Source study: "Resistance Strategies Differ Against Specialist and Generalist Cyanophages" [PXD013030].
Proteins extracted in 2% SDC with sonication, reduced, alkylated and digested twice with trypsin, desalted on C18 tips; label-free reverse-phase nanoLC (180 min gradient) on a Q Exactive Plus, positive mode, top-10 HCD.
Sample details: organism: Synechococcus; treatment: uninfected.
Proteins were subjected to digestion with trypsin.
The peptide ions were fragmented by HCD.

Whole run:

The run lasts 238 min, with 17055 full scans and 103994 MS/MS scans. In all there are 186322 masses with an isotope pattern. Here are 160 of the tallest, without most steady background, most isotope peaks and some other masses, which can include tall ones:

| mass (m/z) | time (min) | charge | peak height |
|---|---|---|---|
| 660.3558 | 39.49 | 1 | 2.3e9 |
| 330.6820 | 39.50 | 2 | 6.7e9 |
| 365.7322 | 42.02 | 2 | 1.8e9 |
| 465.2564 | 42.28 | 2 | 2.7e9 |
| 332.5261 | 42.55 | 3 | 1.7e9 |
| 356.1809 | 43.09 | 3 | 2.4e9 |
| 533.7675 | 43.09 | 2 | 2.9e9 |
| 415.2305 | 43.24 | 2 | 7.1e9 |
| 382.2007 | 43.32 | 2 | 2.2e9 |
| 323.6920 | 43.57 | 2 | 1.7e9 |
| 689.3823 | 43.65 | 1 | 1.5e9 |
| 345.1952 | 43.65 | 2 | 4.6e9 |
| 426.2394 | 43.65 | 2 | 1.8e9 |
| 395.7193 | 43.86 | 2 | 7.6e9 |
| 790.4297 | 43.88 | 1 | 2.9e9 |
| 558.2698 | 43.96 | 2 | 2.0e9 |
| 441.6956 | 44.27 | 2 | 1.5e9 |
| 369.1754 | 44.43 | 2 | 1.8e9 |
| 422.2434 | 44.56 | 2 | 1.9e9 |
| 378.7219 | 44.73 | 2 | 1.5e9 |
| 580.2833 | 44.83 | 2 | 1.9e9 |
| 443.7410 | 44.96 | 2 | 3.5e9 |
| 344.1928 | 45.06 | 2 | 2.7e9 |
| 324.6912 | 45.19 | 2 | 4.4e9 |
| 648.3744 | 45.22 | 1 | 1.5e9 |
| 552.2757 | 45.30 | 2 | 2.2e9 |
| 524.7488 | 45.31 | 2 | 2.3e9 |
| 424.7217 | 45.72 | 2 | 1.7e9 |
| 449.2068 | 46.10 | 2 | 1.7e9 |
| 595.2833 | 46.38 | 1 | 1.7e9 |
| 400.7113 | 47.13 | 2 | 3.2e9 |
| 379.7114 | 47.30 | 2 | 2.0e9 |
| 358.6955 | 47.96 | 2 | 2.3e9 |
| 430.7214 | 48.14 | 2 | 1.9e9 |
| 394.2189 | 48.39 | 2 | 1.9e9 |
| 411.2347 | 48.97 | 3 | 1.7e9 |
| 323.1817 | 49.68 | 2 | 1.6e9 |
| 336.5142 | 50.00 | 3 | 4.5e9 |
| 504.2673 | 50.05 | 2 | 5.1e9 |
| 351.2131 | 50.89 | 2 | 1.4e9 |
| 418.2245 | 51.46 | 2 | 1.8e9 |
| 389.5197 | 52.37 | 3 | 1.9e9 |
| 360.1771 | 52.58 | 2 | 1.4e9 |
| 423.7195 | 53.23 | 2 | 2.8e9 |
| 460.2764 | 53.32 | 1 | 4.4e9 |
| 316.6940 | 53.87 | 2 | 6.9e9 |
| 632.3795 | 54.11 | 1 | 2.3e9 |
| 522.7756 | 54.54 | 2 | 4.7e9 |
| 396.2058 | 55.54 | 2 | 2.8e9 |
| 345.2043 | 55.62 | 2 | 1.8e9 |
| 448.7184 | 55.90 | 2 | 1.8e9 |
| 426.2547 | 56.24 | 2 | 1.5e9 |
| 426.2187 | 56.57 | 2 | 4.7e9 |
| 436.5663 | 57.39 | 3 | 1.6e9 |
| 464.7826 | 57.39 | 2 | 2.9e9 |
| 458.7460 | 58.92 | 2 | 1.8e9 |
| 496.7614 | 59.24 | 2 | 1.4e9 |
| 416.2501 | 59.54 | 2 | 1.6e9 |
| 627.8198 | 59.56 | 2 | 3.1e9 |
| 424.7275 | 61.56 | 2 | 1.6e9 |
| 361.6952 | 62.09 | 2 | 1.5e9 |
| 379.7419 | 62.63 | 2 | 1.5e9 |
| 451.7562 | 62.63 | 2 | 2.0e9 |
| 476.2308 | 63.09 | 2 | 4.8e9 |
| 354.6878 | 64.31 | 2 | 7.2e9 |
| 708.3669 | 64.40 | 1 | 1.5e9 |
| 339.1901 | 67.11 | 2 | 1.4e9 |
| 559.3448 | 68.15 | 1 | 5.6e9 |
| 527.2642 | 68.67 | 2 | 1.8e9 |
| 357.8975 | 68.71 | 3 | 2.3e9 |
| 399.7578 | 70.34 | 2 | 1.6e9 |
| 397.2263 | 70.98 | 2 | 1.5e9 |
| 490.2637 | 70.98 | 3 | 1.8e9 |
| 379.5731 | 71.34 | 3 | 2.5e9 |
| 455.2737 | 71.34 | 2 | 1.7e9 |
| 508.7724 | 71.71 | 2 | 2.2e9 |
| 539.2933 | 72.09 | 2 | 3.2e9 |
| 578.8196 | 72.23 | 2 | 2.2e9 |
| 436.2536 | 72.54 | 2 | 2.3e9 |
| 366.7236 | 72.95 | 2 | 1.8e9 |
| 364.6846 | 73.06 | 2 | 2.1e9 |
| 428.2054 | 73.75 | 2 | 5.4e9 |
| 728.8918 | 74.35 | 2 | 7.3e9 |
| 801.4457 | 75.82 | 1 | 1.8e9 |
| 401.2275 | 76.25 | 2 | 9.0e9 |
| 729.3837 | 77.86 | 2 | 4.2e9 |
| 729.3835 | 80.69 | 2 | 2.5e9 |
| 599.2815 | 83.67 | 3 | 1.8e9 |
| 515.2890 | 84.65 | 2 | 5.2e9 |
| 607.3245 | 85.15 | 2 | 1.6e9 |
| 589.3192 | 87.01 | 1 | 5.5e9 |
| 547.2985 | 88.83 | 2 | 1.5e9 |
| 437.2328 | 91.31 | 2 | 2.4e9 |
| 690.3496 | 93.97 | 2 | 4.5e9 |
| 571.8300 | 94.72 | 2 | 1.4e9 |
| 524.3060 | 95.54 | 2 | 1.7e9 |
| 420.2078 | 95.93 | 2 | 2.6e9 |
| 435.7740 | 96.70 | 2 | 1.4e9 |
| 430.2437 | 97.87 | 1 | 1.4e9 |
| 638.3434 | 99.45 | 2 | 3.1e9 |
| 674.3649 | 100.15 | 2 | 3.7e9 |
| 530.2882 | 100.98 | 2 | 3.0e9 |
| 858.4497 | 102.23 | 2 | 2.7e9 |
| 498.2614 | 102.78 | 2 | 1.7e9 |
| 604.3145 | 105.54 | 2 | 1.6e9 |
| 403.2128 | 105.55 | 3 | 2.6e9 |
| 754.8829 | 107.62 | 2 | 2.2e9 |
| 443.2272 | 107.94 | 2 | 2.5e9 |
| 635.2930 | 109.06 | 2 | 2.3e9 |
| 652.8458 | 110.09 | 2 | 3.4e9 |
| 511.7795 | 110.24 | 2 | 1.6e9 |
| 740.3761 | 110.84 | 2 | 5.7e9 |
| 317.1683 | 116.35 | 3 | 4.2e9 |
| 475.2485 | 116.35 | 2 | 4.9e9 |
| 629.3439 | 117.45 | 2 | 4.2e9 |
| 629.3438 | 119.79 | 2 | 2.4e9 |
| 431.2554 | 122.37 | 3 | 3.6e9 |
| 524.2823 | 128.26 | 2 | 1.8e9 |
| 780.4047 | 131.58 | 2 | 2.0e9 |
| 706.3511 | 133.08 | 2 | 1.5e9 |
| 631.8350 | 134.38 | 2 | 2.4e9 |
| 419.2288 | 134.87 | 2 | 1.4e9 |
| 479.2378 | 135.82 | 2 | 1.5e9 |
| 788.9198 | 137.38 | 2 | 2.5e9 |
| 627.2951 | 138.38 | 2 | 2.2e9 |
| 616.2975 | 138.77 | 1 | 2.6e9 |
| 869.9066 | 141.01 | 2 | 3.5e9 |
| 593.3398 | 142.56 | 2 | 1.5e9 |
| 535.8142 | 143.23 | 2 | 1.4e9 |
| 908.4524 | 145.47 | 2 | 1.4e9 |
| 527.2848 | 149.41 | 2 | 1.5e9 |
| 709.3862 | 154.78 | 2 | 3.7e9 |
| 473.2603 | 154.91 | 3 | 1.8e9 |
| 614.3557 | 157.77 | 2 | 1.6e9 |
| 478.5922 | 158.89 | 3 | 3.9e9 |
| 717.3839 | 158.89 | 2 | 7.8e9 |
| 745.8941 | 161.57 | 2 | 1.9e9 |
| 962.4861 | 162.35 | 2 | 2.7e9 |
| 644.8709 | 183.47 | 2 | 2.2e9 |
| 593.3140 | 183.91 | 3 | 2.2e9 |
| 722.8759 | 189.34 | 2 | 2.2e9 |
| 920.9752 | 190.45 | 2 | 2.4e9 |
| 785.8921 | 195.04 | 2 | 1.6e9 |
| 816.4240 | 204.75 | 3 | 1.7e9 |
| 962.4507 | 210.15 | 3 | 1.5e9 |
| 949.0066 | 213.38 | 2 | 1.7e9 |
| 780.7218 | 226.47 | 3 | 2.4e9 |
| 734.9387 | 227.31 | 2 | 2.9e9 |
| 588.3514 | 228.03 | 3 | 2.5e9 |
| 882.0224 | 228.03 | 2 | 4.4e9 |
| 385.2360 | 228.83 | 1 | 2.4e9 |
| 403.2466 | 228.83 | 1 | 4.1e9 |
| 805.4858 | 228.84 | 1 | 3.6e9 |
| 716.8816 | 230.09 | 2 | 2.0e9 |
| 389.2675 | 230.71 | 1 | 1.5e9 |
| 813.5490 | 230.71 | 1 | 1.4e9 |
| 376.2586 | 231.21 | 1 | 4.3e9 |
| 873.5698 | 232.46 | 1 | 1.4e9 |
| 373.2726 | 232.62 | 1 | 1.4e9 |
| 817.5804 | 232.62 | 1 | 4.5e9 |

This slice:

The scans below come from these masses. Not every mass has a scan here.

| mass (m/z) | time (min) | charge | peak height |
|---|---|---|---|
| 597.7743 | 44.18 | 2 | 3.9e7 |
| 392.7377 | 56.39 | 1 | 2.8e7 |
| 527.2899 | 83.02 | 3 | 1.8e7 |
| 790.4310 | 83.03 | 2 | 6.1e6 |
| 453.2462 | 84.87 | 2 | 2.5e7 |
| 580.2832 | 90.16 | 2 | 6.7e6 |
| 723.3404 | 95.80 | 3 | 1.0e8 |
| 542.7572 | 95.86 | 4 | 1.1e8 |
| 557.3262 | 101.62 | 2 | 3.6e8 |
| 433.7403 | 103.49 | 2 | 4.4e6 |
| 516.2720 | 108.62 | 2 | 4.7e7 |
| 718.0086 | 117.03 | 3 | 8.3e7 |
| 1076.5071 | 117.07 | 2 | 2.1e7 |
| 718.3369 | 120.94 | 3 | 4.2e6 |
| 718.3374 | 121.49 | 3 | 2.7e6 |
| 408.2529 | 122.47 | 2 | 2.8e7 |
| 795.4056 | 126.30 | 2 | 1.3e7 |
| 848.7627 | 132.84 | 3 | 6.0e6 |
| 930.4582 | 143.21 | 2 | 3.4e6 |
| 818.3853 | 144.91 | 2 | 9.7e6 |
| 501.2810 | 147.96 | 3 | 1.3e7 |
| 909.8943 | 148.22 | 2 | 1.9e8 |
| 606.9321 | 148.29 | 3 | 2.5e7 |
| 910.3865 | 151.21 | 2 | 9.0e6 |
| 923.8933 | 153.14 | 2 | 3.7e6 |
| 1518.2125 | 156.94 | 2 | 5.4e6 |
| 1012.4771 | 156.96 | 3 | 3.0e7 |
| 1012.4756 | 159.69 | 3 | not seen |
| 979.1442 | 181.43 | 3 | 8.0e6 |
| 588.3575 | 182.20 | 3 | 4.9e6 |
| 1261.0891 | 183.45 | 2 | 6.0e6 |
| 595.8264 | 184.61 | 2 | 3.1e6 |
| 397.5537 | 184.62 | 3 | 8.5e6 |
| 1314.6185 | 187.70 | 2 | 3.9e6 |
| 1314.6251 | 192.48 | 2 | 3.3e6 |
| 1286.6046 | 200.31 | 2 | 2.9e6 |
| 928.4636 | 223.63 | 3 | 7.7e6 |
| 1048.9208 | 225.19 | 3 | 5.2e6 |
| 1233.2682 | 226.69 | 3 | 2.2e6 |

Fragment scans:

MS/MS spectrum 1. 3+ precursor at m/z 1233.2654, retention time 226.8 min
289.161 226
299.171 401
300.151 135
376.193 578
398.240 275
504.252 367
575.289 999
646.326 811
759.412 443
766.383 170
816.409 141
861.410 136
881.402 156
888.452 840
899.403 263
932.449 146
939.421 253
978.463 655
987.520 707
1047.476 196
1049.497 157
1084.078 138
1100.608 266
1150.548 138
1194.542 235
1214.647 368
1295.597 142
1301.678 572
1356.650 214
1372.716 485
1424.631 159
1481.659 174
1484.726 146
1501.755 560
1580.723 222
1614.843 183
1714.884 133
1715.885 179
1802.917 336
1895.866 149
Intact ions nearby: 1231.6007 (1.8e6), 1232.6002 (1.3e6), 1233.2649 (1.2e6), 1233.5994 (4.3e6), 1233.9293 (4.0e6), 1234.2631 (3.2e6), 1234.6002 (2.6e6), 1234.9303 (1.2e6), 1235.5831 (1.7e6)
Peaks accounted for:
- 289.16: y3 +GGR
- 376.19: y4 +S
- 504.25: y5 +Q
- 575.29: y6 +A
- 646.33: y7 +A
- 759.41: y8 +L
- 888.45: y9 +E
- 987.52: y10 +V
- 1100.61: y11 +L
- 1214.65: y12 +N
- 1301.68: y13 +S
- 1372.72: y14 +A
- 1501.76: y15 +E
- 1614.84: y16 +L
- 1715.89: y17 +T
- 1802.92: y18 +S
- 299.17: b3 +VQA
- 398.24: b4 +V
- 861.41: b8
- 932.45: b9 +A
- 1047.48: b10 +D
- 1194.54: b11 +F
- 1295.60: b12 +T
- 1424.63: b13 +E
- 1481.66: b14 +G
- 1580.72: b15 +V
- 1895.87: b18 +DTV
- 1484.73: y15-NH3
Suggested sequence: VQAVSTQM(ox)ADFTEGVDTVSTLEASNLVELAAQSGGR (almost certain, 99%)

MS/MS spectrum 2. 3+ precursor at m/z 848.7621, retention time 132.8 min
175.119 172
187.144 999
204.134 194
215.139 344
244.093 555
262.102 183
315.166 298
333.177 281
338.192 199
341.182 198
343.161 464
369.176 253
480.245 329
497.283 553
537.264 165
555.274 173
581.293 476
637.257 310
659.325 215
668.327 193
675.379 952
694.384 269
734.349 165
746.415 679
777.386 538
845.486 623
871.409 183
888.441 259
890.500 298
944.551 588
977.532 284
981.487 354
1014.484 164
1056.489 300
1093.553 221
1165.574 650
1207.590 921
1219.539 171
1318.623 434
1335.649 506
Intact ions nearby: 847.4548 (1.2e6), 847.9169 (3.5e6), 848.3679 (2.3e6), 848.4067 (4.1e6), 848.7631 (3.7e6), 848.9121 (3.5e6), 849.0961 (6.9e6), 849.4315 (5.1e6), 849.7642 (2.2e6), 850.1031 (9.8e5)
Peaks accounted for:
- 175.12: y1 +R
- 675.38: y6
- 338.19: y6^2
- 746.42: y7 +A
- 845.49: y8 +V
- 944.55: y9 +V
- 888.44: y16^2
- 981.49: y18^2 +SV
- 1165.57: y22^2
- 777.39: y22^3
- 215.14: b2 +TL
- 187.14: a2
- 315.17: internal-VSQ
- 369.18: internal-PDGV
- 555.27: internal-PDGVSV
Suggested sequence: TLPDGVSVSQDNNC(cam)IVVAPSTSKR (highly likely, 90%)

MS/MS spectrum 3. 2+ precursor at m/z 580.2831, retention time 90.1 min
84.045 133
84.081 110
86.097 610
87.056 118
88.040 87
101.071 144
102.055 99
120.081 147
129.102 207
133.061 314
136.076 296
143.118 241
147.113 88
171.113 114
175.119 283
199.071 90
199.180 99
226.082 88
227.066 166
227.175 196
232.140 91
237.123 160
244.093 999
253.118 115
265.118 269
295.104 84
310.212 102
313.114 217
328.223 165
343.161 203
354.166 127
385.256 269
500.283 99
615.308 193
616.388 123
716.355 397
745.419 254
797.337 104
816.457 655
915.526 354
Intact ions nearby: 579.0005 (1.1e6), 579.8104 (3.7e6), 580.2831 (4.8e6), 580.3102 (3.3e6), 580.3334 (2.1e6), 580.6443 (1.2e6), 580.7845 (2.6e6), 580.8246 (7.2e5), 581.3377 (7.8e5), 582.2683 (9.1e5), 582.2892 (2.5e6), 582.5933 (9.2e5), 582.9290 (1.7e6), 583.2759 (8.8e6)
Peaks accounted for:
- 175.12: y1 +R
- 385.26: y3 +PL
- 500.28: y4 +D
- 615.31: y5 +D
- 716.36: y6 +T
- 199.07: b2-H2O
- 313.11: b3-H2O
- 102.06: a1
- 84.05: imm E-H2O
- 86.10: imm L/I
- 87.06: imm N
- 88.04: imm D
Suggested sequence: ESNLTDDPLR (almost certain, 98%)
Likely co-fragmented peptide: DQVAEQVTLR [z=2] - b2 244.09, b3 343.16, y6 745.42, y7 816.46, y8 915.53

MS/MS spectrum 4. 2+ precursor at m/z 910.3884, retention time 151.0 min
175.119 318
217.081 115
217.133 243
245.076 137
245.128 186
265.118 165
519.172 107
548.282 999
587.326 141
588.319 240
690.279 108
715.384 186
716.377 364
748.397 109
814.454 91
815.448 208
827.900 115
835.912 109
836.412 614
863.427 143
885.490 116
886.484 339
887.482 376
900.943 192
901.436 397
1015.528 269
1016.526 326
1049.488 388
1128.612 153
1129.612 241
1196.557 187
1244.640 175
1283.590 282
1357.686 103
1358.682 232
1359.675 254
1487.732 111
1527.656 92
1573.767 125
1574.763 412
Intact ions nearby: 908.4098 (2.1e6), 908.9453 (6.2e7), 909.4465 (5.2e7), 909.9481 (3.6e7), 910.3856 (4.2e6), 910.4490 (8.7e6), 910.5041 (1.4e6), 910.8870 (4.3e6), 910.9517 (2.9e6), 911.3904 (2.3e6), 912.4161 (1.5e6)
Peaks accounted for:
- 175.12: y1 +R
- 548.28: y4 +PFE
- 748.40: y6 +TV
- 863.43: y7 +D
- 1049.49: y9 +GE
- 1196.56: y10 +F
- 1283.59: y11 +S
- 1527.66: y13 +N(deam)E
- 519.17: b4-H2O
- 265.12: a2
Suggested sequence: EYN(deam)ESFGEDTVPFER (almost certain, 98%)

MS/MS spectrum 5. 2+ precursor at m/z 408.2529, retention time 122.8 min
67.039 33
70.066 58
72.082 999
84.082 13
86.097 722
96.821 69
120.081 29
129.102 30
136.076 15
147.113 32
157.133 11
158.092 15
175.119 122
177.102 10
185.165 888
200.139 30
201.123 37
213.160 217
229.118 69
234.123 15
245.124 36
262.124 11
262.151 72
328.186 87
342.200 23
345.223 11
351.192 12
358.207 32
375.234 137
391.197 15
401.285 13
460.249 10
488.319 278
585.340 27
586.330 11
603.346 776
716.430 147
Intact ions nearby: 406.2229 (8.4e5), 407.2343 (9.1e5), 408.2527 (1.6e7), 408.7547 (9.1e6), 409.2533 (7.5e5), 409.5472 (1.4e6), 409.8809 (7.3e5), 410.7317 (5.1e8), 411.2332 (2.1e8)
Peaks accounted for:
- 175.12: y1 +R
- 262.15: y2 +S
- 375.23: y3 +L
- 488.32: y4 +L
- 603.35: y5 +D
- 716.43: y6 +L
- 213.16: b2 +VL
- 328.19: b3 +D
- 158.09: y1-NH3
- 245.12: y2-NH3
- 358.21: y3-NH3
- 585.34: y5-H2O
- 185.17: a2
- 201.12: internal-LS
- 229.12: internal-LD
- 342.20: internal-LDL
- 72.08: imm V
- 86.10: imm L/I
Suggested sequence: VLDLLSR (almost certain, 99%)

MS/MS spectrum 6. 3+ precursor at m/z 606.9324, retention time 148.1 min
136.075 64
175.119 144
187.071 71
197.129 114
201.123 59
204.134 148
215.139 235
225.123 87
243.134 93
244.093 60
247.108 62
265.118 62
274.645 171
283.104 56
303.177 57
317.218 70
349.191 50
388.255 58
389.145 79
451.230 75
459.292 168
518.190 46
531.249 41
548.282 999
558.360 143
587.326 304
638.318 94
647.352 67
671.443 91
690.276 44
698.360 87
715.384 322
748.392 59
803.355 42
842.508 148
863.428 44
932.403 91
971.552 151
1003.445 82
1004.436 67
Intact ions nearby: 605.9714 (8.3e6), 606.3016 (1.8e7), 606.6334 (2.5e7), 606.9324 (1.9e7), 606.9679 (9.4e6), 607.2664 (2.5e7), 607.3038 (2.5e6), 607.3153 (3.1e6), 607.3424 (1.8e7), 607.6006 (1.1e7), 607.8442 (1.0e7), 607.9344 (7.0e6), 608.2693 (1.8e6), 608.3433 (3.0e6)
Relative to scan 4, this peptide measures about 0.99 Da lighter. The peaks in common include scan 4's y1, y4, y6 and y7.
Peaks accounted for:
- 175.12: y1 +R
- 451.23: y3 +FE
- 548.28: y4 +P
- 274.65: y4^2
- 647.35: y5 +V
- 748.39: y6 +T
- 863.43: y7 +D
- 389.15: b3-H2O
- 518.19: b4-H2O
- 265.12: a2
- 136.08: imm Y
Suggested sequence: EYNESFGEDTVPFER (highly likely, 90%)
Likely co-fragmented peptide: ELEGNLVAAIGK [z=2] - y2 204.13, b2 243.13, y3 317.22, y4 388.26, y5 459.29, y6 558.36, y7 671.44, y9 842.51, y10 971.55

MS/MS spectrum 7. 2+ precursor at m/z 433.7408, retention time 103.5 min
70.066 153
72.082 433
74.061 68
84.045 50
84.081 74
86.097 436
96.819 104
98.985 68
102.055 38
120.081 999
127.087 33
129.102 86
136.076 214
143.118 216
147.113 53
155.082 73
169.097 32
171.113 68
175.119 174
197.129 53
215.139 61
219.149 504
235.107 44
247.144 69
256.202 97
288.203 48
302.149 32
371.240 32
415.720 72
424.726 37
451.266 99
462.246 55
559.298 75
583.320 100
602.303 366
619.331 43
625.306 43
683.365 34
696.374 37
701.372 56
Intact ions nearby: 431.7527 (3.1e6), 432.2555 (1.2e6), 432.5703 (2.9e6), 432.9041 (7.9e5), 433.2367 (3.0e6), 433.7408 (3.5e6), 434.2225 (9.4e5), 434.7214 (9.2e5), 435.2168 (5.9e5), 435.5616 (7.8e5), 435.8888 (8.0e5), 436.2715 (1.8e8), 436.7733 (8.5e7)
Peaks accounted for:
- 147.11: y1 +K
- 696.37: y6
- 171.11: b2 +VA
- 129.10: y1-H2O
- 143.12: a2
- 72.08: imm V
- 74.06: imm T
- 84.08: imm K-NH3
- 120.08: imm F
Suggested sequence: VATVFAMK (about even, 55%); or another sequence or form (about even, 45%)

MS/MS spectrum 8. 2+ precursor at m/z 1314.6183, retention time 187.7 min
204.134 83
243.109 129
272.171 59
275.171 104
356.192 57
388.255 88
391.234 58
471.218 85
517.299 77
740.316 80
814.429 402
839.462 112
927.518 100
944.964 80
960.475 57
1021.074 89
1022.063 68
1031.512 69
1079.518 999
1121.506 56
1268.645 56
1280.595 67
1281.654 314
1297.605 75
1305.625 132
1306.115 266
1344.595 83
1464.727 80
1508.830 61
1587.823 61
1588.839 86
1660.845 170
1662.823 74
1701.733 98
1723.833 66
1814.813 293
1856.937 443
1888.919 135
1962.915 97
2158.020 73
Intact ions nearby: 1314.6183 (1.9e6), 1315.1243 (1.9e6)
Peaks accounted for: no assignments
Suggested sequence: unidentified

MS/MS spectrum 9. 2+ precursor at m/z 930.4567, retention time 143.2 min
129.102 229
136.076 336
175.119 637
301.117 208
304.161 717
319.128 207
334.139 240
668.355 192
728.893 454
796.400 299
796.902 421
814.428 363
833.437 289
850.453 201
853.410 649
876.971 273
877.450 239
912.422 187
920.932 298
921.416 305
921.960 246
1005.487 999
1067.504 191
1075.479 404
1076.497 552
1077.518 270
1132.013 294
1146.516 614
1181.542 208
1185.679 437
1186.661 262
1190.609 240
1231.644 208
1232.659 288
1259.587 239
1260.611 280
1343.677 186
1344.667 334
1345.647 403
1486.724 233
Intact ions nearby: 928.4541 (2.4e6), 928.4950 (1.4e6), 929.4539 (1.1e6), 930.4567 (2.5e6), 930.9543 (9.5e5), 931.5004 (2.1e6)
Peaks accounted for:
- 175.12: y1 +R
- 1075.48: y10
- 1146.52: y11 +A
- 1259.59: y12 +I
- 920.93: precursor-NH3^2
Suggested sequence: LSAQAQIAGGGDAEEVWR selected as M+2 (about even, 50%); or LSAQ(deam)AQIAGGGDAEEVWR selected as M+1 (less likely, 5%); or another sequence or form (about even, 45%)

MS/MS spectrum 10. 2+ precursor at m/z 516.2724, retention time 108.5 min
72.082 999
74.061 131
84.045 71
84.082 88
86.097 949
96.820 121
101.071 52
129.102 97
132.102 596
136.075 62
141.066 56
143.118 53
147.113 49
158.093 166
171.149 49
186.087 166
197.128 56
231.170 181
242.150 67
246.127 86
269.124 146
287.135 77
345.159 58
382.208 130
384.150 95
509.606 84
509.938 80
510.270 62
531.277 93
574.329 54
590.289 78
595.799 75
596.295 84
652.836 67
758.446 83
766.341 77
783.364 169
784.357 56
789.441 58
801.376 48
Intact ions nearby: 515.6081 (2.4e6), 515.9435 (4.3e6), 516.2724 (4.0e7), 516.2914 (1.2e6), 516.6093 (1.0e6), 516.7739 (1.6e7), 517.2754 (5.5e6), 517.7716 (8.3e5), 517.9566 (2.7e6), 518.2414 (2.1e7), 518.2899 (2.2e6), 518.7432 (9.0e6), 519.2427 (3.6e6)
Peaks accounted for:
- 132.10: y1 +I
- 231.17: y2 +V
- 186.09: b2 +NA
- 287.14: b3 +T
- 801.38: b8
- 269.12: b3-H2O
- 382.21: b4-H2O
- 510.27: b5-H2O
- 783.36: b8-H2O
- 158.09: a2
- 242.15: internal-IQ
- 72.08: imm V
- 74.06: imm T
- 84.05: imm Q-NH3
- 86.10: imm L/I
- 101.07: imm Q
Suggested sequence: NATIQDGTVI (highly likely, 90%)

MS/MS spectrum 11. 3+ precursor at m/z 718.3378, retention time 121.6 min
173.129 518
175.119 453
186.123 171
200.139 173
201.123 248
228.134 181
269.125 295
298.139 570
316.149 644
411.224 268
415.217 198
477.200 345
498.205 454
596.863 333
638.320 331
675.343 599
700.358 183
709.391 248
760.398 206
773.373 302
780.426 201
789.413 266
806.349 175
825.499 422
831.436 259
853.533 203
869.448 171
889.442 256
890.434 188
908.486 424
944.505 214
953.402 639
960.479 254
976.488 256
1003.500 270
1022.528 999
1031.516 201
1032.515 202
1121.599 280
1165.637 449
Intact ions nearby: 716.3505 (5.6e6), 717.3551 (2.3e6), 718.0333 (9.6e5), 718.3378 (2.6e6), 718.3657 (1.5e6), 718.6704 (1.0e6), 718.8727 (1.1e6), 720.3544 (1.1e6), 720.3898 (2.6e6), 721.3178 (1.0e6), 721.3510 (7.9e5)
Peaks accounted for:
- 175.12: y1 +R
- 953.40: y7
- 477.20: y7^2
- 186.12: b2 +KG
Suggested sequence: KGHYLN(deam)VTANTPEEMYER (less likely, 15%); or KGHYLNVTAN(deam)TPEEMYER (less likely, 15%); or another sequence or form (more likely than not, 70%)

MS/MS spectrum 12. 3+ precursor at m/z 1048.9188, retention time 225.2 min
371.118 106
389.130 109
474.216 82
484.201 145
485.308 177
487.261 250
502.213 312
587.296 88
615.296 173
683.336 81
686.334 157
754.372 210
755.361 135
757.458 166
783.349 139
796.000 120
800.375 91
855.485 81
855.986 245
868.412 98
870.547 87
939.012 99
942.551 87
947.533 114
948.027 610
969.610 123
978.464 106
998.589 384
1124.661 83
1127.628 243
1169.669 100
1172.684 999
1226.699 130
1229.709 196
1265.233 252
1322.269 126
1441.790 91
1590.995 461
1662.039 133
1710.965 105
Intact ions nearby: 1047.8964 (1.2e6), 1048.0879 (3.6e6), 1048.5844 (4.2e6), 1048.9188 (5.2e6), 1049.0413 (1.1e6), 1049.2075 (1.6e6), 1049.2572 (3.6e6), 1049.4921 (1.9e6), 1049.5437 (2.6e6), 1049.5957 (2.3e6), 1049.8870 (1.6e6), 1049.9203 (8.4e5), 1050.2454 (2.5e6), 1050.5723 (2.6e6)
Peaks accounted for:
- 485.31: y4
- 757.46: y7 +GSK
- 870.55: y8 +L
- 969.61: y9 +V
- 1591.00: y15
- 796.00: y15^2
- 1662.04: y16 +A
- 1172.68: y23^2
- 1229.71: y24^2 +N
- 1265.23: y25^2 +A
- 389.13: b4
- 502.21: b5 +L
- 615.30: b6 +I
- 686.33: b7 +A
- 800.38: b8 +N
- 371.12: b4-H2O
- 484.20: b5-H2O
- 783.35: b8-NH3
- 474.22: a5
Suggested sequence: DGSELIANPGGETQLAPGQLLIVLGSKPQLK selected as M+1 (highly likely, 90%)

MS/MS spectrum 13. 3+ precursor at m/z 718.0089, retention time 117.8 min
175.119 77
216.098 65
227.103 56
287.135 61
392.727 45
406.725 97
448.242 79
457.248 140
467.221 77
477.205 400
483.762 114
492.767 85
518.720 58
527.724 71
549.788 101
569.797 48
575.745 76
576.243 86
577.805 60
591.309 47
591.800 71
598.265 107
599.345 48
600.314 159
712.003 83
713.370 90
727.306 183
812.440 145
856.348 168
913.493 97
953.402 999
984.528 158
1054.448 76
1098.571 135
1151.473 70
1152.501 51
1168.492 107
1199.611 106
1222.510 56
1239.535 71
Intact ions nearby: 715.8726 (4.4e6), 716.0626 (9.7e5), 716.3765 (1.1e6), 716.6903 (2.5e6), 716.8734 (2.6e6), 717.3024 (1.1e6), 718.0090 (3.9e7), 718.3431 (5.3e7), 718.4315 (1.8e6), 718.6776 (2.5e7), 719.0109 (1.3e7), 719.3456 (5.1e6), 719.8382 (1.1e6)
Peaks accounted for:
- 175.12: y1 +R
- 467.22: y3 +YE
- 598.27: y4 +M
- 727.31: y5 +E
- 856.35: y6 +E
- 953.40: y7 +P
- 477.21: y7^2
- 1054.45: y8 +T
- 527.72: y8^2
- 1168.49: y9 +N
- 1239.54: y10 +A
- 713.37: b6
- 812.44: b7 +V
- 406.73: b7^2
- 913.49: b8 +T
- 457.25: b8^2
- 984.53: b9 +A
- 492.77: b9^2
- 1098.57: b10 +N
- 549.79: b10^2
- 1199.61: b11 +T
- 600.31: b11^2
- 287.14: y2-NH3
- 518.72: y8-H2O^2
- 1151.47: y9-NH3
- 575.75: y9-H2O^2
- 576.24: y9-NH3^2
- 1222.51: y10-NH3
- 448.24: b8-H2O^2
- 483.76: b9-H2O^2
- 591.31: b11-H2O^2
- 591.80: b11-NH3^2
- 712.00: precursor-H2O^3
- 216.10: internal-NT
- 227.10: internal-PE
Suggested sequence: KGHYLNVTANTPEEMYER (almost certain, 99%)

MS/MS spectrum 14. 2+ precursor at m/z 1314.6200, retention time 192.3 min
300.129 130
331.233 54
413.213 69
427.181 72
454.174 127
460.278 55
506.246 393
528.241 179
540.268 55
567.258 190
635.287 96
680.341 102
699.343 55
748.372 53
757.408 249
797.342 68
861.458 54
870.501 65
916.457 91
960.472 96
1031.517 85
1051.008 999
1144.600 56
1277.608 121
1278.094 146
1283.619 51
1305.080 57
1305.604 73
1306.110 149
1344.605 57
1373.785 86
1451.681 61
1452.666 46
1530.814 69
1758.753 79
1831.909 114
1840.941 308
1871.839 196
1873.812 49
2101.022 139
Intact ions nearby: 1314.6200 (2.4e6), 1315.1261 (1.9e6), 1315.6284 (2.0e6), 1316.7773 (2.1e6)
Peaks accounted for:
- 331.23: y3 +LAK
- 460.28: y4 +E
- 757.41: y7 +PAE
- 870.50: y8 +L
- 1530.81: y13
- 1831.91: y16 +GED
- 916.46: y16^2
- 2101.02: y19 +PGD
- 1051.01: y19^2
- 300.13: b2 +(cam)-NQ
- 413.21: b3 +I
- 528.24: b4 +D
- 797.34: b7 +PGD
- 1758.75: b15
- 1871.84: b16 +L
- 1306.11: precursor-NH3^2
- 427.18: internal-PAEE
- 540.27: internal-PAEEL
Suggested sequence: (cam)-NQIDPGDGEDRDLFELPAEELAK (about even, 40%); or another sequence or form (about even, 60%)

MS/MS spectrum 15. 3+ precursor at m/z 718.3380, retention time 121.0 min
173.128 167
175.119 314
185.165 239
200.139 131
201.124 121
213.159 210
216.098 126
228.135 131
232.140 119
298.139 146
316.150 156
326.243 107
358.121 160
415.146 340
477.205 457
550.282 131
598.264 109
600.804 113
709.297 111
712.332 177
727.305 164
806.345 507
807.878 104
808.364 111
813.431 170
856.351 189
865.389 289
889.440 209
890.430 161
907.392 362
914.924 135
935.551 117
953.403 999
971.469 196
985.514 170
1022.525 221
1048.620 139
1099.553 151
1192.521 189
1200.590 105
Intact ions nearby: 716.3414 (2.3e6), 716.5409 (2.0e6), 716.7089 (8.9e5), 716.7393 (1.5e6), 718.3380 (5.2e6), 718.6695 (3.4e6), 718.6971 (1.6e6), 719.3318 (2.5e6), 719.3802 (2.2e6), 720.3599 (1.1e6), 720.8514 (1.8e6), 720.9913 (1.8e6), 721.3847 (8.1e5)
Against scan 13, the neutral mass is about 0.99 Da heavier. Recurring here: that scan's y1, y4, y5, y6, y7 and y7^2. Moved by the same mass, divided by the ion's charge: that scan's b7 to 813.43, b9 to 985.51, b10 to 1099.55, b10^2 to 550.28, b11 to 1200.59.
Peaks accounted for:
- 175.12: y1 +R
- 598.26: y4 +MYE
- 727.31: y5 +E
- 856.35: y6 +E
- 953.40: y7 +P
- 477.21: y7^2
- 813.43: b7
- 985.51: b9 +TA
- 1099.55: b10 +N
- 550.28: b10^2
- 1200.59: b11 +T
- 600.80: b11^2
- 709.30: y5-H2O
- 907.39: y15-NH3^2
- 712.33: precursor-H2O^3
- 173.13: internal-VT-CO
- 201.12: internal-VT
- 216.10: internal-NT
- 298.14: internal-N(deam)VT-H2O
- 316.15: internal-N(deam)VT
Suggested sequence: KGHYLN(deam)VTANTPEEMYER (more likely than not, 75%); or another sequence or form (less likely, 25%)

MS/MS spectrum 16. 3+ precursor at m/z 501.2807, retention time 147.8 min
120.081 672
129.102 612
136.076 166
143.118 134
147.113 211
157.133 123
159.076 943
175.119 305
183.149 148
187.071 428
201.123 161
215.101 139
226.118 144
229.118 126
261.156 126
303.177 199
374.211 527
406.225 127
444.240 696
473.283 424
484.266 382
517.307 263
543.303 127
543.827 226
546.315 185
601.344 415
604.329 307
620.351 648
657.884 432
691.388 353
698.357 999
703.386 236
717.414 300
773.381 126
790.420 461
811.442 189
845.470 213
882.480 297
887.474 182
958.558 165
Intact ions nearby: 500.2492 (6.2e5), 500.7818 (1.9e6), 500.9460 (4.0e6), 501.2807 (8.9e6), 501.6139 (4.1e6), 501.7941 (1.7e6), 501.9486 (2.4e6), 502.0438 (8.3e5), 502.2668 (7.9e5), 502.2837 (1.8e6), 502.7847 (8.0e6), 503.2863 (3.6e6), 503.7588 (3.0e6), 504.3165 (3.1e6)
Peaks accounted for:
- 175.12: y1 +R
- 303.18: y3 +AG
- 374.21: y4 +A
- 473.28: y5 +V
- 620.35: y6 +F
- 691.39: y7 +A
- 484.27: b6
- 698.36: b8 +VD
- 811.44: b9 +L
- 406.23: b9^2
- 882.48: b10 +A
- 120.08: imm F
Suggested sequence: RGGAAAVDLAFVAAGR (almost certain, 99%)
Likely co-fragmented peptide: DALDKLQLSDAALK [z=3] - y1 147.11, b2 187.07, y6 604.33, y7 717.41, y8 845.47, y9 958.56

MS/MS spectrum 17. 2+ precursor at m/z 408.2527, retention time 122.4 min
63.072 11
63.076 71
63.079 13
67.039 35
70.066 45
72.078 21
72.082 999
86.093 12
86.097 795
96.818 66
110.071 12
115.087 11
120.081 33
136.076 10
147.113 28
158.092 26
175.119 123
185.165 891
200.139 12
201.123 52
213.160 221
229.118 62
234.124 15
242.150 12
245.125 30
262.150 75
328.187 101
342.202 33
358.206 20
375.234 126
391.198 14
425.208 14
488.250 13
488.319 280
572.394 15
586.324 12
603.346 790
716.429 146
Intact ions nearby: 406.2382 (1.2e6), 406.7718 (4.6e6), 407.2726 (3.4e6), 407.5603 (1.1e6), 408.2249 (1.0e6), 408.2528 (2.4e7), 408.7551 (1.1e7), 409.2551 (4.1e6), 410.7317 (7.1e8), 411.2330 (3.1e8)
The same precursor as scan 5 and at about the same time. Recurring here: that scan's b2, b3, y1, y2, y3, y4, y5 and y6.
Peaks accounted for:
- 175.12: y1 +R
- 262.15: y2 +S
- 375.23: y3 +L
- 488.32: y4 +L
- 603.35: y5 +D
- 716.43: y6 +L
- 213.16: b2 +VL
- 328.19: b3 +D
- 158.09: y1-NH3
- 245.13: y2-NH3
- 358.21: y3-NH3
- 586.32: y5-NH3
- 185.17: a2
- 201.12: internal-LS
- 229.12: internal-LD
- 342.20: internal-LDL
- 72.08: imm V
- 86.10: imm L/I
Suggested sequence: VLDLLSR (almost certain, 99%)

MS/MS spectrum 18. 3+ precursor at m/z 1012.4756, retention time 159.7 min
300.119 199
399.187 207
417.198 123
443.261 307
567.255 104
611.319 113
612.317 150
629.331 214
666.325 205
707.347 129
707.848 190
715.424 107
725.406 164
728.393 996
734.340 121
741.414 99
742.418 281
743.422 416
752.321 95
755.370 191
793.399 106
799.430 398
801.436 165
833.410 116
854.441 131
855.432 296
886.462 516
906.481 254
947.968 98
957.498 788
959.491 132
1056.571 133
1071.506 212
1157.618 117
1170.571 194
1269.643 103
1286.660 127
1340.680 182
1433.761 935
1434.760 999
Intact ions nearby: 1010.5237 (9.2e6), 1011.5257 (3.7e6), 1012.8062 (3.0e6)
Peaks accounted for:
- 443.26: y4
- 728.39: y7 +PTS
- 799.43: y8 +A
- 886.46: y9 +S
- 957.50: y10 +A
- 1056.57: y11 +V
- 1157.62: y12 +T
- 1286.66: y13 +E
- 793.40: y16^2 +AEV
- 417.20: b4
- 300.12: b3-H2O
- 399.19: b4-H2O
Suggested sequence: DTTVTDENTETAATAEVETVASAPTSPAQK (highly likely, 90%)

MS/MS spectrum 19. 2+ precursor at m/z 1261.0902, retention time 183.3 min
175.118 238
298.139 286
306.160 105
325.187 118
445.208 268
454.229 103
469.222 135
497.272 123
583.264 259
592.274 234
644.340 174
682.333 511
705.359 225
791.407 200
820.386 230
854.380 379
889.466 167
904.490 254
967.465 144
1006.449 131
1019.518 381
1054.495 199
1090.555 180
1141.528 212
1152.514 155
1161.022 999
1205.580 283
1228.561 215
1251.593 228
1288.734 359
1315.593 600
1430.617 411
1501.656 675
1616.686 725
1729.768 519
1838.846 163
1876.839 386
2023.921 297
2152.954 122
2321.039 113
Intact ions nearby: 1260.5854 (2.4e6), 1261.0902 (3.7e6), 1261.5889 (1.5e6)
Peaks accounted for: no assignments
Suggested sequence: unknown

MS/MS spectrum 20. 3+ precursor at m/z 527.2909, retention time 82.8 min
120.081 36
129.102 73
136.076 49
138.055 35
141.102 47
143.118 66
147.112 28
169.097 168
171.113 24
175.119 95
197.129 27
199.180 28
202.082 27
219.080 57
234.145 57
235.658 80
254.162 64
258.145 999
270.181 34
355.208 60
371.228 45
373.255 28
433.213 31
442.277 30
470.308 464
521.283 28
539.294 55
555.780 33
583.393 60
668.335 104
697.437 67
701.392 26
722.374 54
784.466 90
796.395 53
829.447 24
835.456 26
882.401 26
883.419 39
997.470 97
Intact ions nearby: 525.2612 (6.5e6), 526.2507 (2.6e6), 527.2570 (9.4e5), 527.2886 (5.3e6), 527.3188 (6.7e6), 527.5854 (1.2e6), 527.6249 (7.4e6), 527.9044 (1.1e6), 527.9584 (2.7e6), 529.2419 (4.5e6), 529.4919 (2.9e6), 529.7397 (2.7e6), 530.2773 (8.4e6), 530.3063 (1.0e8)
Peaks accounted for:
- 175.12: y1 +R
- 373.26: y3 +VV
- 470.31: y4 +P
- 235.66: y4^2
- 583.39: y5 +L
- 697.44: y6 +N
- 784.47: y7 +S
- 521.28: y9^2 +EQ
- 254.16: b2 +RP
- 355.21: b3 +T
- 539.29: b5 +PS
- 668.34: b6 +E
- 796.40: b7 +Q
- 883.42: b8 +S
- 997.47: b9 +N
- 555.78: b10^2 +L
- 433.21: b8-H2O^2
- 197.13: internal-PV
- 202.08: internal-SN
Suggested sequence: RPTPSEQSNLPVVR (almost certain, 99%)

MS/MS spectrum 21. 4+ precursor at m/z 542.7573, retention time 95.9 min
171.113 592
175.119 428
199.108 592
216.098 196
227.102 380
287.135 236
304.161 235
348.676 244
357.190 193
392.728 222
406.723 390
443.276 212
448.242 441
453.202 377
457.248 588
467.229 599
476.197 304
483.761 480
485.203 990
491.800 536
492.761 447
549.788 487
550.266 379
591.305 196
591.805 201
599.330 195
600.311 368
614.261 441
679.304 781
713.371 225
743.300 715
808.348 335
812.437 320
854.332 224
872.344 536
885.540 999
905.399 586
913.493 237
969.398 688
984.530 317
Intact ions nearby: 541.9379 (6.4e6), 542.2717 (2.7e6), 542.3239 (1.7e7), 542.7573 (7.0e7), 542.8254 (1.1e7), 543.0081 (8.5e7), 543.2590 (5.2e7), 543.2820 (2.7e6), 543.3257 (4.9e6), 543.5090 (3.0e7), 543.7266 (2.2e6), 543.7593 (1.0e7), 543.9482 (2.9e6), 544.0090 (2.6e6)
Compared with scan 13, the neutral mass is about 16.00 Da heavier. Shared peaks include scan 13's b8, b8^2, b9, b9^2, b10^2, b11^2, y1 and y3. Moved by the same mass, divided by the ion's charge: that scan's y4 to 614.26, y5 to 743.30, y6 to 872.34, y7 to 969.40, y7^2 to 485.20.
Peaks accounted for:
- 175.12: y1 +R
- 304.16: y2 +E
- 467.23: y3 +Y
- 614.26: y4 +M(ox)
- 743.30: y5 +E
- 872.34: y6 +E
- 969.40: y7 +P
- 485.20: y7^2
- 599.33: b5
- 713.37: b6 +N
- 357.19: b6^2
- 812.44: b7 +V
- 406.72: b7^2
- 913.49: b8 +T
- 457.25: b8^2
- 984.53: b9 +A
- 492.76: b9^2
- 549.79: b10^2 +N
- 600.31: b11^2 +T
- 287.14: y2-NH3
- 679.30: y5-CH4SO
- 808.35: y6-CH4SO
- 854.33: y6-H2O
- 905.40: y7-CH4SO
- 453.20: y7-CH4SO^2
- 476.20: y7-H2O^2
- 348.68: b6-NH3^2
- 448.24: b8-H2O^2
- 483.76: b9-H2O^2
- 591.31: b11-H2O^2
- 591.81: b11-NH3^2
- 171.11: internal-TP-CO
- 199.11: internal-TP
- 216.10: internal-NT
- 227.10: internal-PE
Suggested sequence: KGHYLNVTANTPEEM(ox)YER (almost certain, 99%)

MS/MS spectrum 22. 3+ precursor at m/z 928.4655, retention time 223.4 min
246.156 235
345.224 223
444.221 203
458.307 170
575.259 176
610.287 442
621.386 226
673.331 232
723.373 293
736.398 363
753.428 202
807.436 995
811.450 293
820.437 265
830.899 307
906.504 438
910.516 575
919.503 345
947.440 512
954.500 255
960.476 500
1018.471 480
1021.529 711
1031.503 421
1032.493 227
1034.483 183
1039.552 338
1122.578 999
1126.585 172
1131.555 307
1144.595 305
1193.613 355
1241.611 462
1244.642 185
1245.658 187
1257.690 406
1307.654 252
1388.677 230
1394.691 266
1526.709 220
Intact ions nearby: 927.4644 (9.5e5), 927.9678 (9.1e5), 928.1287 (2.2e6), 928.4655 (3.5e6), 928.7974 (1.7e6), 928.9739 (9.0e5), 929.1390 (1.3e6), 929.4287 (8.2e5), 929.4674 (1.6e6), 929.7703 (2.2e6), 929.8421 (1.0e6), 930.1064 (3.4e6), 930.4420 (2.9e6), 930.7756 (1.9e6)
Peaks accounted for:
- 246.16: y2 +AR
- 345.22: y3 +V
- 458.31: y4 +L
- 736.40: y6 +DY
- 807.44: y7 +A
- 906.50: y8 +V
- 1021.53: y9 +D
- 1122.58: y10 +T
- 1193.61: y11 +A
- 1307.65: y12 +N
- 1394.69: y13 +S
- 910.52: b8
- 1039.55: b9 +E
- 1126.59: b10 +S
- 1241.61: b11 +D
- 1388.68: b12 +F
- 830.90: b15^2 +SNA
- 723.37: b6-NH3
Suggested sequence: IDRLNQAVESDFSNATDVADYLVAR selected as M+1 (highly likely, 90%)

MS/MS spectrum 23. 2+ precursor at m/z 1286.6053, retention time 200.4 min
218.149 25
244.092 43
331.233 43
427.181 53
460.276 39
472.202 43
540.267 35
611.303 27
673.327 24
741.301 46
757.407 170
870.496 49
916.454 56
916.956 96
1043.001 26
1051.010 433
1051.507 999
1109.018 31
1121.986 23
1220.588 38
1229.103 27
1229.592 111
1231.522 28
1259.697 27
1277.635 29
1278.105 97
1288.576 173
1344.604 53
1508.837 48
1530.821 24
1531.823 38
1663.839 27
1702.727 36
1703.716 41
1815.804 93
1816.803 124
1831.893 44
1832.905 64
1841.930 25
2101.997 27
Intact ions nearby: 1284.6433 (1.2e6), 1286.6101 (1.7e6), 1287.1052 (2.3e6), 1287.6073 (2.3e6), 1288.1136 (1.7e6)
Peaks accounted for:
- 218.15: y2 +AK
- 331.23: y3 +L
- 460.28: y4 +E
- 757.41: y7 +PAE
- 870.50: y8 +L
- 1259.70: y11 +LFE
- 1530.82: y13 +RD
- 1831.89: y16 +GED
- 916.45: y16^2
- 1051.01: y19^2 +PGD
- 1229.10: y22^2 +QID
- 244.09: b2 +N(deam)Q
- 472.20: b4 +ID
- 741.30: b7 +PGD
- 1702.73: b15
- 1815.80: b16 +L
- 1220.59: y22-NH3^2
- 1278.11: precursor-NH3^2
- 427.18: internal-PAEE
- 540.27: internal-PAEEL
- 611.30: internal-PAEELA
- 916.96: y16^2 13C
- 1051.51: y19^2 13C
- 1531.82: y13 13C
- 1703.72: b15 13C
- 1816.80: b16 13C
- 1832.91: y16 13C
Suggested sequence: N(deam)QIDPGDGEDRDLFELPAEELAK (more likely than not, 70%); or NQ(deam)IDPGDGEDRDLFELPAEELAK (less likely, 25%)

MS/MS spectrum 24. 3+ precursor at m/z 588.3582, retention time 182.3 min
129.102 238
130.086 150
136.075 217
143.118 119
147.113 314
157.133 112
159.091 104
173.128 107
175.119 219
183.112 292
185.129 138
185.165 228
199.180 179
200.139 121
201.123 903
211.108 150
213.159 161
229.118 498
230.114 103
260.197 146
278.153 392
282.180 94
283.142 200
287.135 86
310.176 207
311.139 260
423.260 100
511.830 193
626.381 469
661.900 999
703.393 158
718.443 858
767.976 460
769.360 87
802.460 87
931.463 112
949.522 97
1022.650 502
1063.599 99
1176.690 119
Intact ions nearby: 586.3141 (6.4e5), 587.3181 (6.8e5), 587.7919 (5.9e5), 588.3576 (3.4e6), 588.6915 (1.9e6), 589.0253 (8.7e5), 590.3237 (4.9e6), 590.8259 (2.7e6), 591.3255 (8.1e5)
Peaks accounted for:
- 147.11: y1 +K
- 260.20: y2 +I
- 1022.65: y8
- 511.83: y8^2
- 626.38: y10^2 +TQ
- 661.90: y11^2 +A
- 718.44: y12^2 +L
- 767.98: y13^2 +V
- 229.12: b2 +EV
- 129.10: y1-H2O
- 130.09: y1-NH3
- 211.11: b2-H2O
- 310.18: b3-H2O
- 423.26: b4-H2O
- 201.12: a2
- 157.13: internal-LA-CO
- 185.13: internal-LA
- 185.17: internal-VL-CO
- 213.16: internal-VL
- 230.11: internal-TQ
- 159.09: imm W
Suggested sequence: EVVLATQPLRPLWIK (almost certain, 99%)

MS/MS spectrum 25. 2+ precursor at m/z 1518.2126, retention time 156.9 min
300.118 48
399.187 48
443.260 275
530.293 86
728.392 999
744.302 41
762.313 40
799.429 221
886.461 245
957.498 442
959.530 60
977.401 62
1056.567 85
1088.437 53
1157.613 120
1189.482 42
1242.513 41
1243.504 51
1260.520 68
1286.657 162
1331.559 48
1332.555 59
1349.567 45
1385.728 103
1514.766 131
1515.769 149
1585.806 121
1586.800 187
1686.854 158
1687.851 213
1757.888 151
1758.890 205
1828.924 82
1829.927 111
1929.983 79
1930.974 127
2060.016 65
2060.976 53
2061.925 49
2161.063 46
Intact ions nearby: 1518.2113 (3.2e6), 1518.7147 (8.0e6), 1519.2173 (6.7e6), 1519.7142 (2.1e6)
Same neutral mass as scan 18, in a different charge state, but 3 min earlier. The peaks in common include scan 18's y4, y7, y8, y9, y10, y11, y12 and y13.
Peaks accounted for:
- 443.26: y4
- 530.29: y5 +S
- 728.39: y7 +PT
- 799.43: y8 +A
- 886.46: y9 +S
- 957.50: y10 +A
- 1056.57: y11 +V
- 1157.61: y12 +T
- 1286.66: y13 +E
- 1385.73: y14 +V
- 1514.77: y15 +E
- 1585.81: y16 +A
- 1686.85: y17 +T
- 1757.89: y18 +A
- 1828.92: y19 +A
- 1929.98: y20 +T
- 762.31: b7
- 977.40: b9 +NT
- 1349.57: b13
- 300.12: b3-H2O
- 399.19: b4-H2O
- 744.30: b7-H2O
- 1088.44: b10-H2O
- 1189.48: b11-H2O
- 1260.52: b12-H2O
- 1331.56: b13-H2O
- 1332.56: b13-H2O 13C
- 1515.77: y15 13C
- 1586.80: y16 13C
- 1687.85: y17 13C
- 1758.89: y18 13C
- 1829.93: y19 13C
- 1930.97: y20 13C
Suggested sequence: DTTVTDENTETAATAEVETVASAPTSPAQK (almost certain, 99%)

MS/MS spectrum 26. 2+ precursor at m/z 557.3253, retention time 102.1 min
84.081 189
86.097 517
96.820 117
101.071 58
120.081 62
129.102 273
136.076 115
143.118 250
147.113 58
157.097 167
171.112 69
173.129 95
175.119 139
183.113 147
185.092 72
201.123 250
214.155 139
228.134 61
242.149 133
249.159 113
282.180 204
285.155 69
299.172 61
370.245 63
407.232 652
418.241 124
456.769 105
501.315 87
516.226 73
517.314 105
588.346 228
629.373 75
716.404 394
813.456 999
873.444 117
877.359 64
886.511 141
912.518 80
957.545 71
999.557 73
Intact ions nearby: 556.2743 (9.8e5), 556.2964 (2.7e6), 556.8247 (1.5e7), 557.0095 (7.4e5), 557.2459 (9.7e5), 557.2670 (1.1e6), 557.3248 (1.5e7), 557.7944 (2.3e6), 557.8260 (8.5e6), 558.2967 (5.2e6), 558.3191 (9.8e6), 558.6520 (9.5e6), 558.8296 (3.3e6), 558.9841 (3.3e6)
Peaks accounted for:
- 175.12: y1 +R
- 418.24: y4 +ATA
- 517.31: y5 +V
- 588.35: y6 +A
- 716.40: y7 +Q
- 886.51: y9 +GL
- 957.55: y10 +A
- 157.10: b2 +GV
- 228.13: b3 +A
- 285.16: b4 +G
- 129.10: a2
- 242.15: internal-AGL
- 299.17: internal-GLQ
- 86.10: imm L/I
- 101.07: imm Q
Suggested sequence: GVAGLQAVATAR (highly likely, 90%)
Likely co-fragmented peptide: ISVPSQAVGVR [z=2] - b2 201.12, y5 501.32, y6 629.37, y8 813.46, y10 999.56

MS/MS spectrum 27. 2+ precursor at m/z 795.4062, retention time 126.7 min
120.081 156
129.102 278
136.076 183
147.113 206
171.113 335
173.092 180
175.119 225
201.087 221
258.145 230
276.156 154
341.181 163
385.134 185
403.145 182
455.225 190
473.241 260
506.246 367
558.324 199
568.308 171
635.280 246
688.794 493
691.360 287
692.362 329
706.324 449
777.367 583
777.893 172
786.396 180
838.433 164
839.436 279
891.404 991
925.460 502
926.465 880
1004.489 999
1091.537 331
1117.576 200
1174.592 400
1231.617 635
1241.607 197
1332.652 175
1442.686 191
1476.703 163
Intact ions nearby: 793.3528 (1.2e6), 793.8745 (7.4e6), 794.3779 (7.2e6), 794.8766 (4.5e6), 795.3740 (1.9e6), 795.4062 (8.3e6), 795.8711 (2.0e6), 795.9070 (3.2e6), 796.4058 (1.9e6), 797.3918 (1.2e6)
Peaks accounted for:
- 147.11: y1 +K
- 276.16: y2 +E
- 506.25: y4 +TE
- 706.32: y6 +AE
- 777.37: y7 +A
- 891.40: y8 +N
- 1004.49: y9 +L
- 1117.58: y10 +L
- 1174.59: y11 +G
- 1231.62: y12 +G
- 1332.65: y13 +T
- 1476.70: y15 +GS
- 171.11: b2 +IG
- 258.15: b3 +S
- 129.10: y1-H2O
- 341.18: b4-H2O
- 455.23: b6-H2O
- 568.31: b7-H2O
- 786.40: precursor-H2O^2
- 173.09: internal-AE-CO
- 201.09: internal-AE
Suggested sequence: IGSTGGLLNAAETEEK (almost certain, 99%)

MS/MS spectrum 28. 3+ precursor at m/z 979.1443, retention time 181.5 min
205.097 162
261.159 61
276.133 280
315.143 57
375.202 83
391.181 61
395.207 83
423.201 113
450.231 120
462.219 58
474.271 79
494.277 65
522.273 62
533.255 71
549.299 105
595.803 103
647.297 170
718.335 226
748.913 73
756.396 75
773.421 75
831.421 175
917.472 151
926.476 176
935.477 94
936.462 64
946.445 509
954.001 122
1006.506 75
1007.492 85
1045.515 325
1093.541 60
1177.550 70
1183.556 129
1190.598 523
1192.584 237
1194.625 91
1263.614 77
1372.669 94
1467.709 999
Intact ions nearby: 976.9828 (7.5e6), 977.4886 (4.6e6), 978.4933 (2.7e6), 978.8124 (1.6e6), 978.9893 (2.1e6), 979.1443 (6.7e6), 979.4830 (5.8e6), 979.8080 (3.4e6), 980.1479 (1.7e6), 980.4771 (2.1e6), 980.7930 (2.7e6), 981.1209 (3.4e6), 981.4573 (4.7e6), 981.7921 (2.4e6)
Peaks accounted for:
- 450.23: y4
- 549.30: y5 +V
- 935.48: y9
- 1006.51: y10 +A
- 1093.54: y11 +S
- 1190.60: y12 +P
- 595.80: y12^2
- 315.14: b2 +WQ
- 831.42: y8-NH3
- 917.47: y9-H2O
Suggested sequence: WQLQNTVFAAESQNQPSASEAVVSSTR (highly likely, 90%)

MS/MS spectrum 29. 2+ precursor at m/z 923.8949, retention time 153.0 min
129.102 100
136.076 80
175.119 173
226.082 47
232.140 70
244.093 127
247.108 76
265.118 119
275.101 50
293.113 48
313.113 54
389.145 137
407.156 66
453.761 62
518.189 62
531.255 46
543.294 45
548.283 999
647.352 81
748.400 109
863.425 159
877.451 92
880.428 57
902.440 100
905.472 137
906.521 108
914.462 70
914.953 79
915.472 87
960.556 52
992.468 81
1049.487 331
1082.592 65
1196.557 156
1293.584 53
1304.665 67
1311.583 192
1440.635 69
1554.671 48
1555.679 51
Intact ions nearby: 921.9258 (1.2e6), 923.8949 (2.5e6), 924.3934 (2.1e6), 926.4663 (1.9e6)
Against scan 6, the neutral mass is about 28.00 Da heavier. Recurring here: scan 6's y1, y4, y5, y6 and y7.
Peaks accounted for:
- 175.12: y1 +R
- 548.28: y4 +PFE
- 647.35: y5 +V
- 748.40: y6 +T
- 863.43: y7 +D
- 992.47: y8 +E
- 1049.49: y9 +G
- 1196.56: y10 +F
- 1311.58: y11 +S(fo)
- 1440.64: y12 +E
- 1554.67: y13 +N
- 293.11: b2 +EY
- 407.16: b3 +N
- 531.26: y4-NH3
- 1293.58: y11-H2O
- 275.10: b2-H2O
- 389.15: b3-H2O
- 518.19: b4-H2O
- 265.12: a2
- 226.08: internal-NE-H2O
- 244.09: internal-NE
- 136.08: imm Y
- 1555.68: y13 13C
Suggested sequence: EYNES(fo)FGEDTVPFER (highly likely, 90%)

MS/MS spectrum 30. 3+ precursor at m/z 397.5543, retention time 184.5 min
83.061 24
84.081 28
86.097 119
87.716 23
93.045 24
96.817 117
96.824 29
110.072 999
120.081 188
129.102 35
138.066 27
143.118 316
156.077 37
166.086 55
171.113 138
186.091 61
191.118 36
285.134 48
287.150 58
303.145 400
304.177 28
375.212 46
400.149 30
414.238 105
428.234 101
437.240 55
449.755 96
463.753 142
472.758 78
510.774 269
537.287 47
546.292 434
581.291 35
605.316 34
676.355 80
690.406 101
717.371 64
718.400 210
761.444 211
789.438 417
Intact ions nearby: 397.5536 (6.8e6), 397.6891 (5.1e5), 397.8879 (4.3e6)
Peaks accounted for:
- 166.09: y1 +F
- 303.15: y2 +H
- 717.37: y6
- 437.24: y7^2 +R
- 510.77: y8^2 +F
- 546.29: y9^2 +A
- 171.11: b2 +VA
- 718.40: b6
- 285.13: y2-H2O
- 143.12: a2
- 690.41: a6
- 304.18: internal-FR
- 375.21: internal-AFR
- 86.10: imm L/I
- 110.07: imm H
- 120.08: imm F
Suggested sequence: VAFRPFGIHF (almost certain, 99%)

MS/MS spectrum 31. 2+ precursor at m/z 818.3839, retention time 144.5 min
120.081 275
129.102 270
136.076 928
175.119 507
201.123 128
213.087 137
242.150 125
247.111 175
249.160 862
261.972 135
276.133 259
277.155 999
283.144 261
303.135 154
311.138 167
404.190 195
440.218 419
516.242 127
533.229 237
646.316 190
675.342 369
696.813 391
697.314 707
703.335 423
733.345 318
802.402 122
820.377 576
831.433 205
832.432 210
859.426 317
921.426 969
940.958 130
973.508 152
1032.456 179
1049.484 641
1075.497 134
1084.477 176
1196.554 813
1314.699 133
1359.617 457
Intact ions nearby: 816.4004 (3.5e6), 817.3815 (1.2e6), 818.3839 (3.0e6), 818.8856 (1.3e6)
Peaks accounted for:
- 175.12: y1 +R
- 404.19: y3 +ND
- 533.23: y4 +E
- 646.32: y5 +I
- 733.35: y6 +S
- 820.38: y7 +S
- 921.43: y8 +T
- 1049.48: y9 +Q
- 1196.55: y10 +F
- 1359.62: y11 +Y
- 277.16: b2 +LY
- 440.22: b3 +Y
- 1032.46: y9-NH3
- 516.24: y9-H2O^2
- 249.16: a2
- 201.12: internal-SI
- 276.13: internal-FQ
- 283.14: internal-YF-CO
- 311.14: internal-YF
- 120.08: imm F
- 136.08: imm Y
Suggested sequence: LYYFQTSSIENDR (almost certain, 99%)

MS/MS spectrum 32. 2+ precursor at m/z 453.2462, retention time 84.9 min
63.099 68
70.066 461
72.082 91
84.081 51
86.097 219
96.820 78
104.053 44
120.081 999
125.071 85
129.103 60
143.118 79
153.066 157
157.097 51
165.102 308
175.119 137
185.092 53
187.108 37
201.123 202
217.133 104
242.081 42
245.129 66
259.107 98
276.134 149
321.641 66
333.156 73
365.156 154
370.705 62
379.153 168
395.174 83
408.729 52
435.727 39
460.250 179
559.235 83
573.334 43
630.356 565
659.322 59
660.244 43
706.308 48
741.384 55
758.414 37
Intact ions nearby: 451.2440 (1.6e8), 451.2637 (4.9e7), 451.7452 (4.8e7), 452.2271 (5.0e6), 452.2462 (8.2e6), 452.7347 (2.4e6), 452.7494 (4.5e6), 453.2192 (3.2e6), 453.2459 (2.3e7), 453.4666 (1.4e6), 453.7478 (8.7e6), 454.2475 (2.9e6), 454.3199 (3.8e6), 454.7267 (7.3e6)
Peaks accounted for:
- 175.12: y1 +R
- 460.25: y4 +GVE
- 573.33: y5 +I
- 630.36: y6 +G
- 758.41: y7 +Q
- 276.13: b2 +FQ
- 333.16: b3 +G
- 741.38: y7-NH3
- 370.71: y7-H2O^2
- 259.11: b2-NH3
- 129.10: internal-GV-CO
- 157.10: internal-GV
- 72.08: imm V
- 86.10: imm L/I
- 120.08: imm F
Suggested sequence: FQGIGVER (almost certain, 99%)

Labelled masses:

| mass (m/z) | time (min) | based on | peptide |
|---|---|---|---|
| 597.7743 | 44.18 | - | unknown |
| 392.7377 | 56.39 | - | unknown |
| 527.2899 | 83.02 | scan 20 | RPTPSEQSNLPVVR |
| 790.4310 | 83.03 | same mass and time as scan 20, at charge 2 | RPTPSEQSNLPVVR |
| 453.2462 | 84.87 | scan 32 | FQGIGVER |
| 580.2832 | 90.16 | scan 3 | ESNLTDDPLR |
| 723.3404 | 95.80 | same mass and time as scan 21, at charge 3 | KGHYLNVTANTPEEM(ox)YER |
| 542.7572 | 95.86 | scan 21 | KGHYLNVTANTPEEM(ox)YER |
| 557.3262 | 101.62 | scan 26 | GVAGLQAVATAR |
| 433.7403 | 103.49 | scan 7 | VATVFAMK (uncertain) |
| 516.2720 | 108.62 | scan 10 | NATIQDGTVI |
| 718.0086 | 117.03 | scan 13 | KGHYLNVTANTPEEMYER |
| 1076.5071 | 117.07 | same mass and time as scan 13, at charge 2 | KGHYLNVTANTPEEMYER |
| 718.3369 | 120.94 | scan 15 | KGHYLN(deam)VTANTPEEMYER (uncertain) |
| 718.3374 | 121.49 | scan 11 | KGHYLN(deam)VTANTPEEMYER (only a guess) |
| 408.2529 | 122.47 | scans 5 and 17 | VLDLLSR |
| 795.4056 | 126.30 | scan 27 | IGSTGGLLNAAETEEK |
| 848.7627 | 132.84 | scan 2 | TLPDGVSVSQDNNC(cam)IVVAPSTSKR |
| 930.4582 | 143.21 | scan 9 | LSAQAQIAGGGDAEEVWR selected as M+2 (uncertain) |
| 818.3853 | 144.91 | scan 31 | LYYFQTSSIENDR |
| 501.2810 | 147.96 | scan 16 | RGGAAAVDLAFVAAGR |
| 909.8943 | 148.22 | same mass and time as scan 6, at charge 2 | EYNESFGEDTVPFER |
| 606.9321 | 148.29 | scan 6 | EYNESFGEDTVPFER |
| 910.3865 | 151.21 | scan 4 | EYN(deam)ESFGEDTVPFER |
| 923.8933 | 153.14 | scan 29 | EYNES(fo)FGEDTVPFER |
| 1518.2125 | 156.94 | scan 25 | DTTVTDENTETAATAEVETVASAPTSPAQK |
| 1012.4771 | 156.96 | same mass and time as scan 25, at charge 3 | DTTVTDENTETAATAEVETVASAPTSPAQK |
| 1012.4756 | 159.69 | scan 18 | DTTVTDENTETAATAEVETVASAPTSPAQK |
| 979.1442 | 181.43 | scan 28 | WQLQNTVFAAESQNQPSASEAVVSSTR |
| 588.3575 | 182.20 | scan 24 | EVVLATQPLRPLWIK |
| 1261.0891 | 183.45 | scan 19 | unknown |
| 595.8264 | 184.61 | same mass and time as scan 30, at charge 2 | VAFRPFGIHF |
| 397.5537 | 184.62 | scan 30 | VAFRPFGIHF |
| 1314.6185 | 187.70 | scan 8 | unknown |
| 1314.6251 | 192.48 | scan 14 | (cam)-NQIDPGDGEDRDLFELPAEELAK (only a guess) |
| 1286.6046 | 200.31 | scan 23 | N(deam)QIDPGDGEDRDLFELPAEELAK (site uncertain) |
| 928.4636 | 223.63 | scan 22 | IDRLNQAVESDFSNATDVADYLVAR selected as M+1 |
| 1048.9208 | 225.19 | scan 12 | DGSELIANPGGETQLAPGQLLIVLGSKPQLK selected as M+1 |
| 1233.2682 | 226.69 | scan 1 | VQAVSTQM(ox)ADFTEGVDTVSTLEASNLVELAAQSGGR |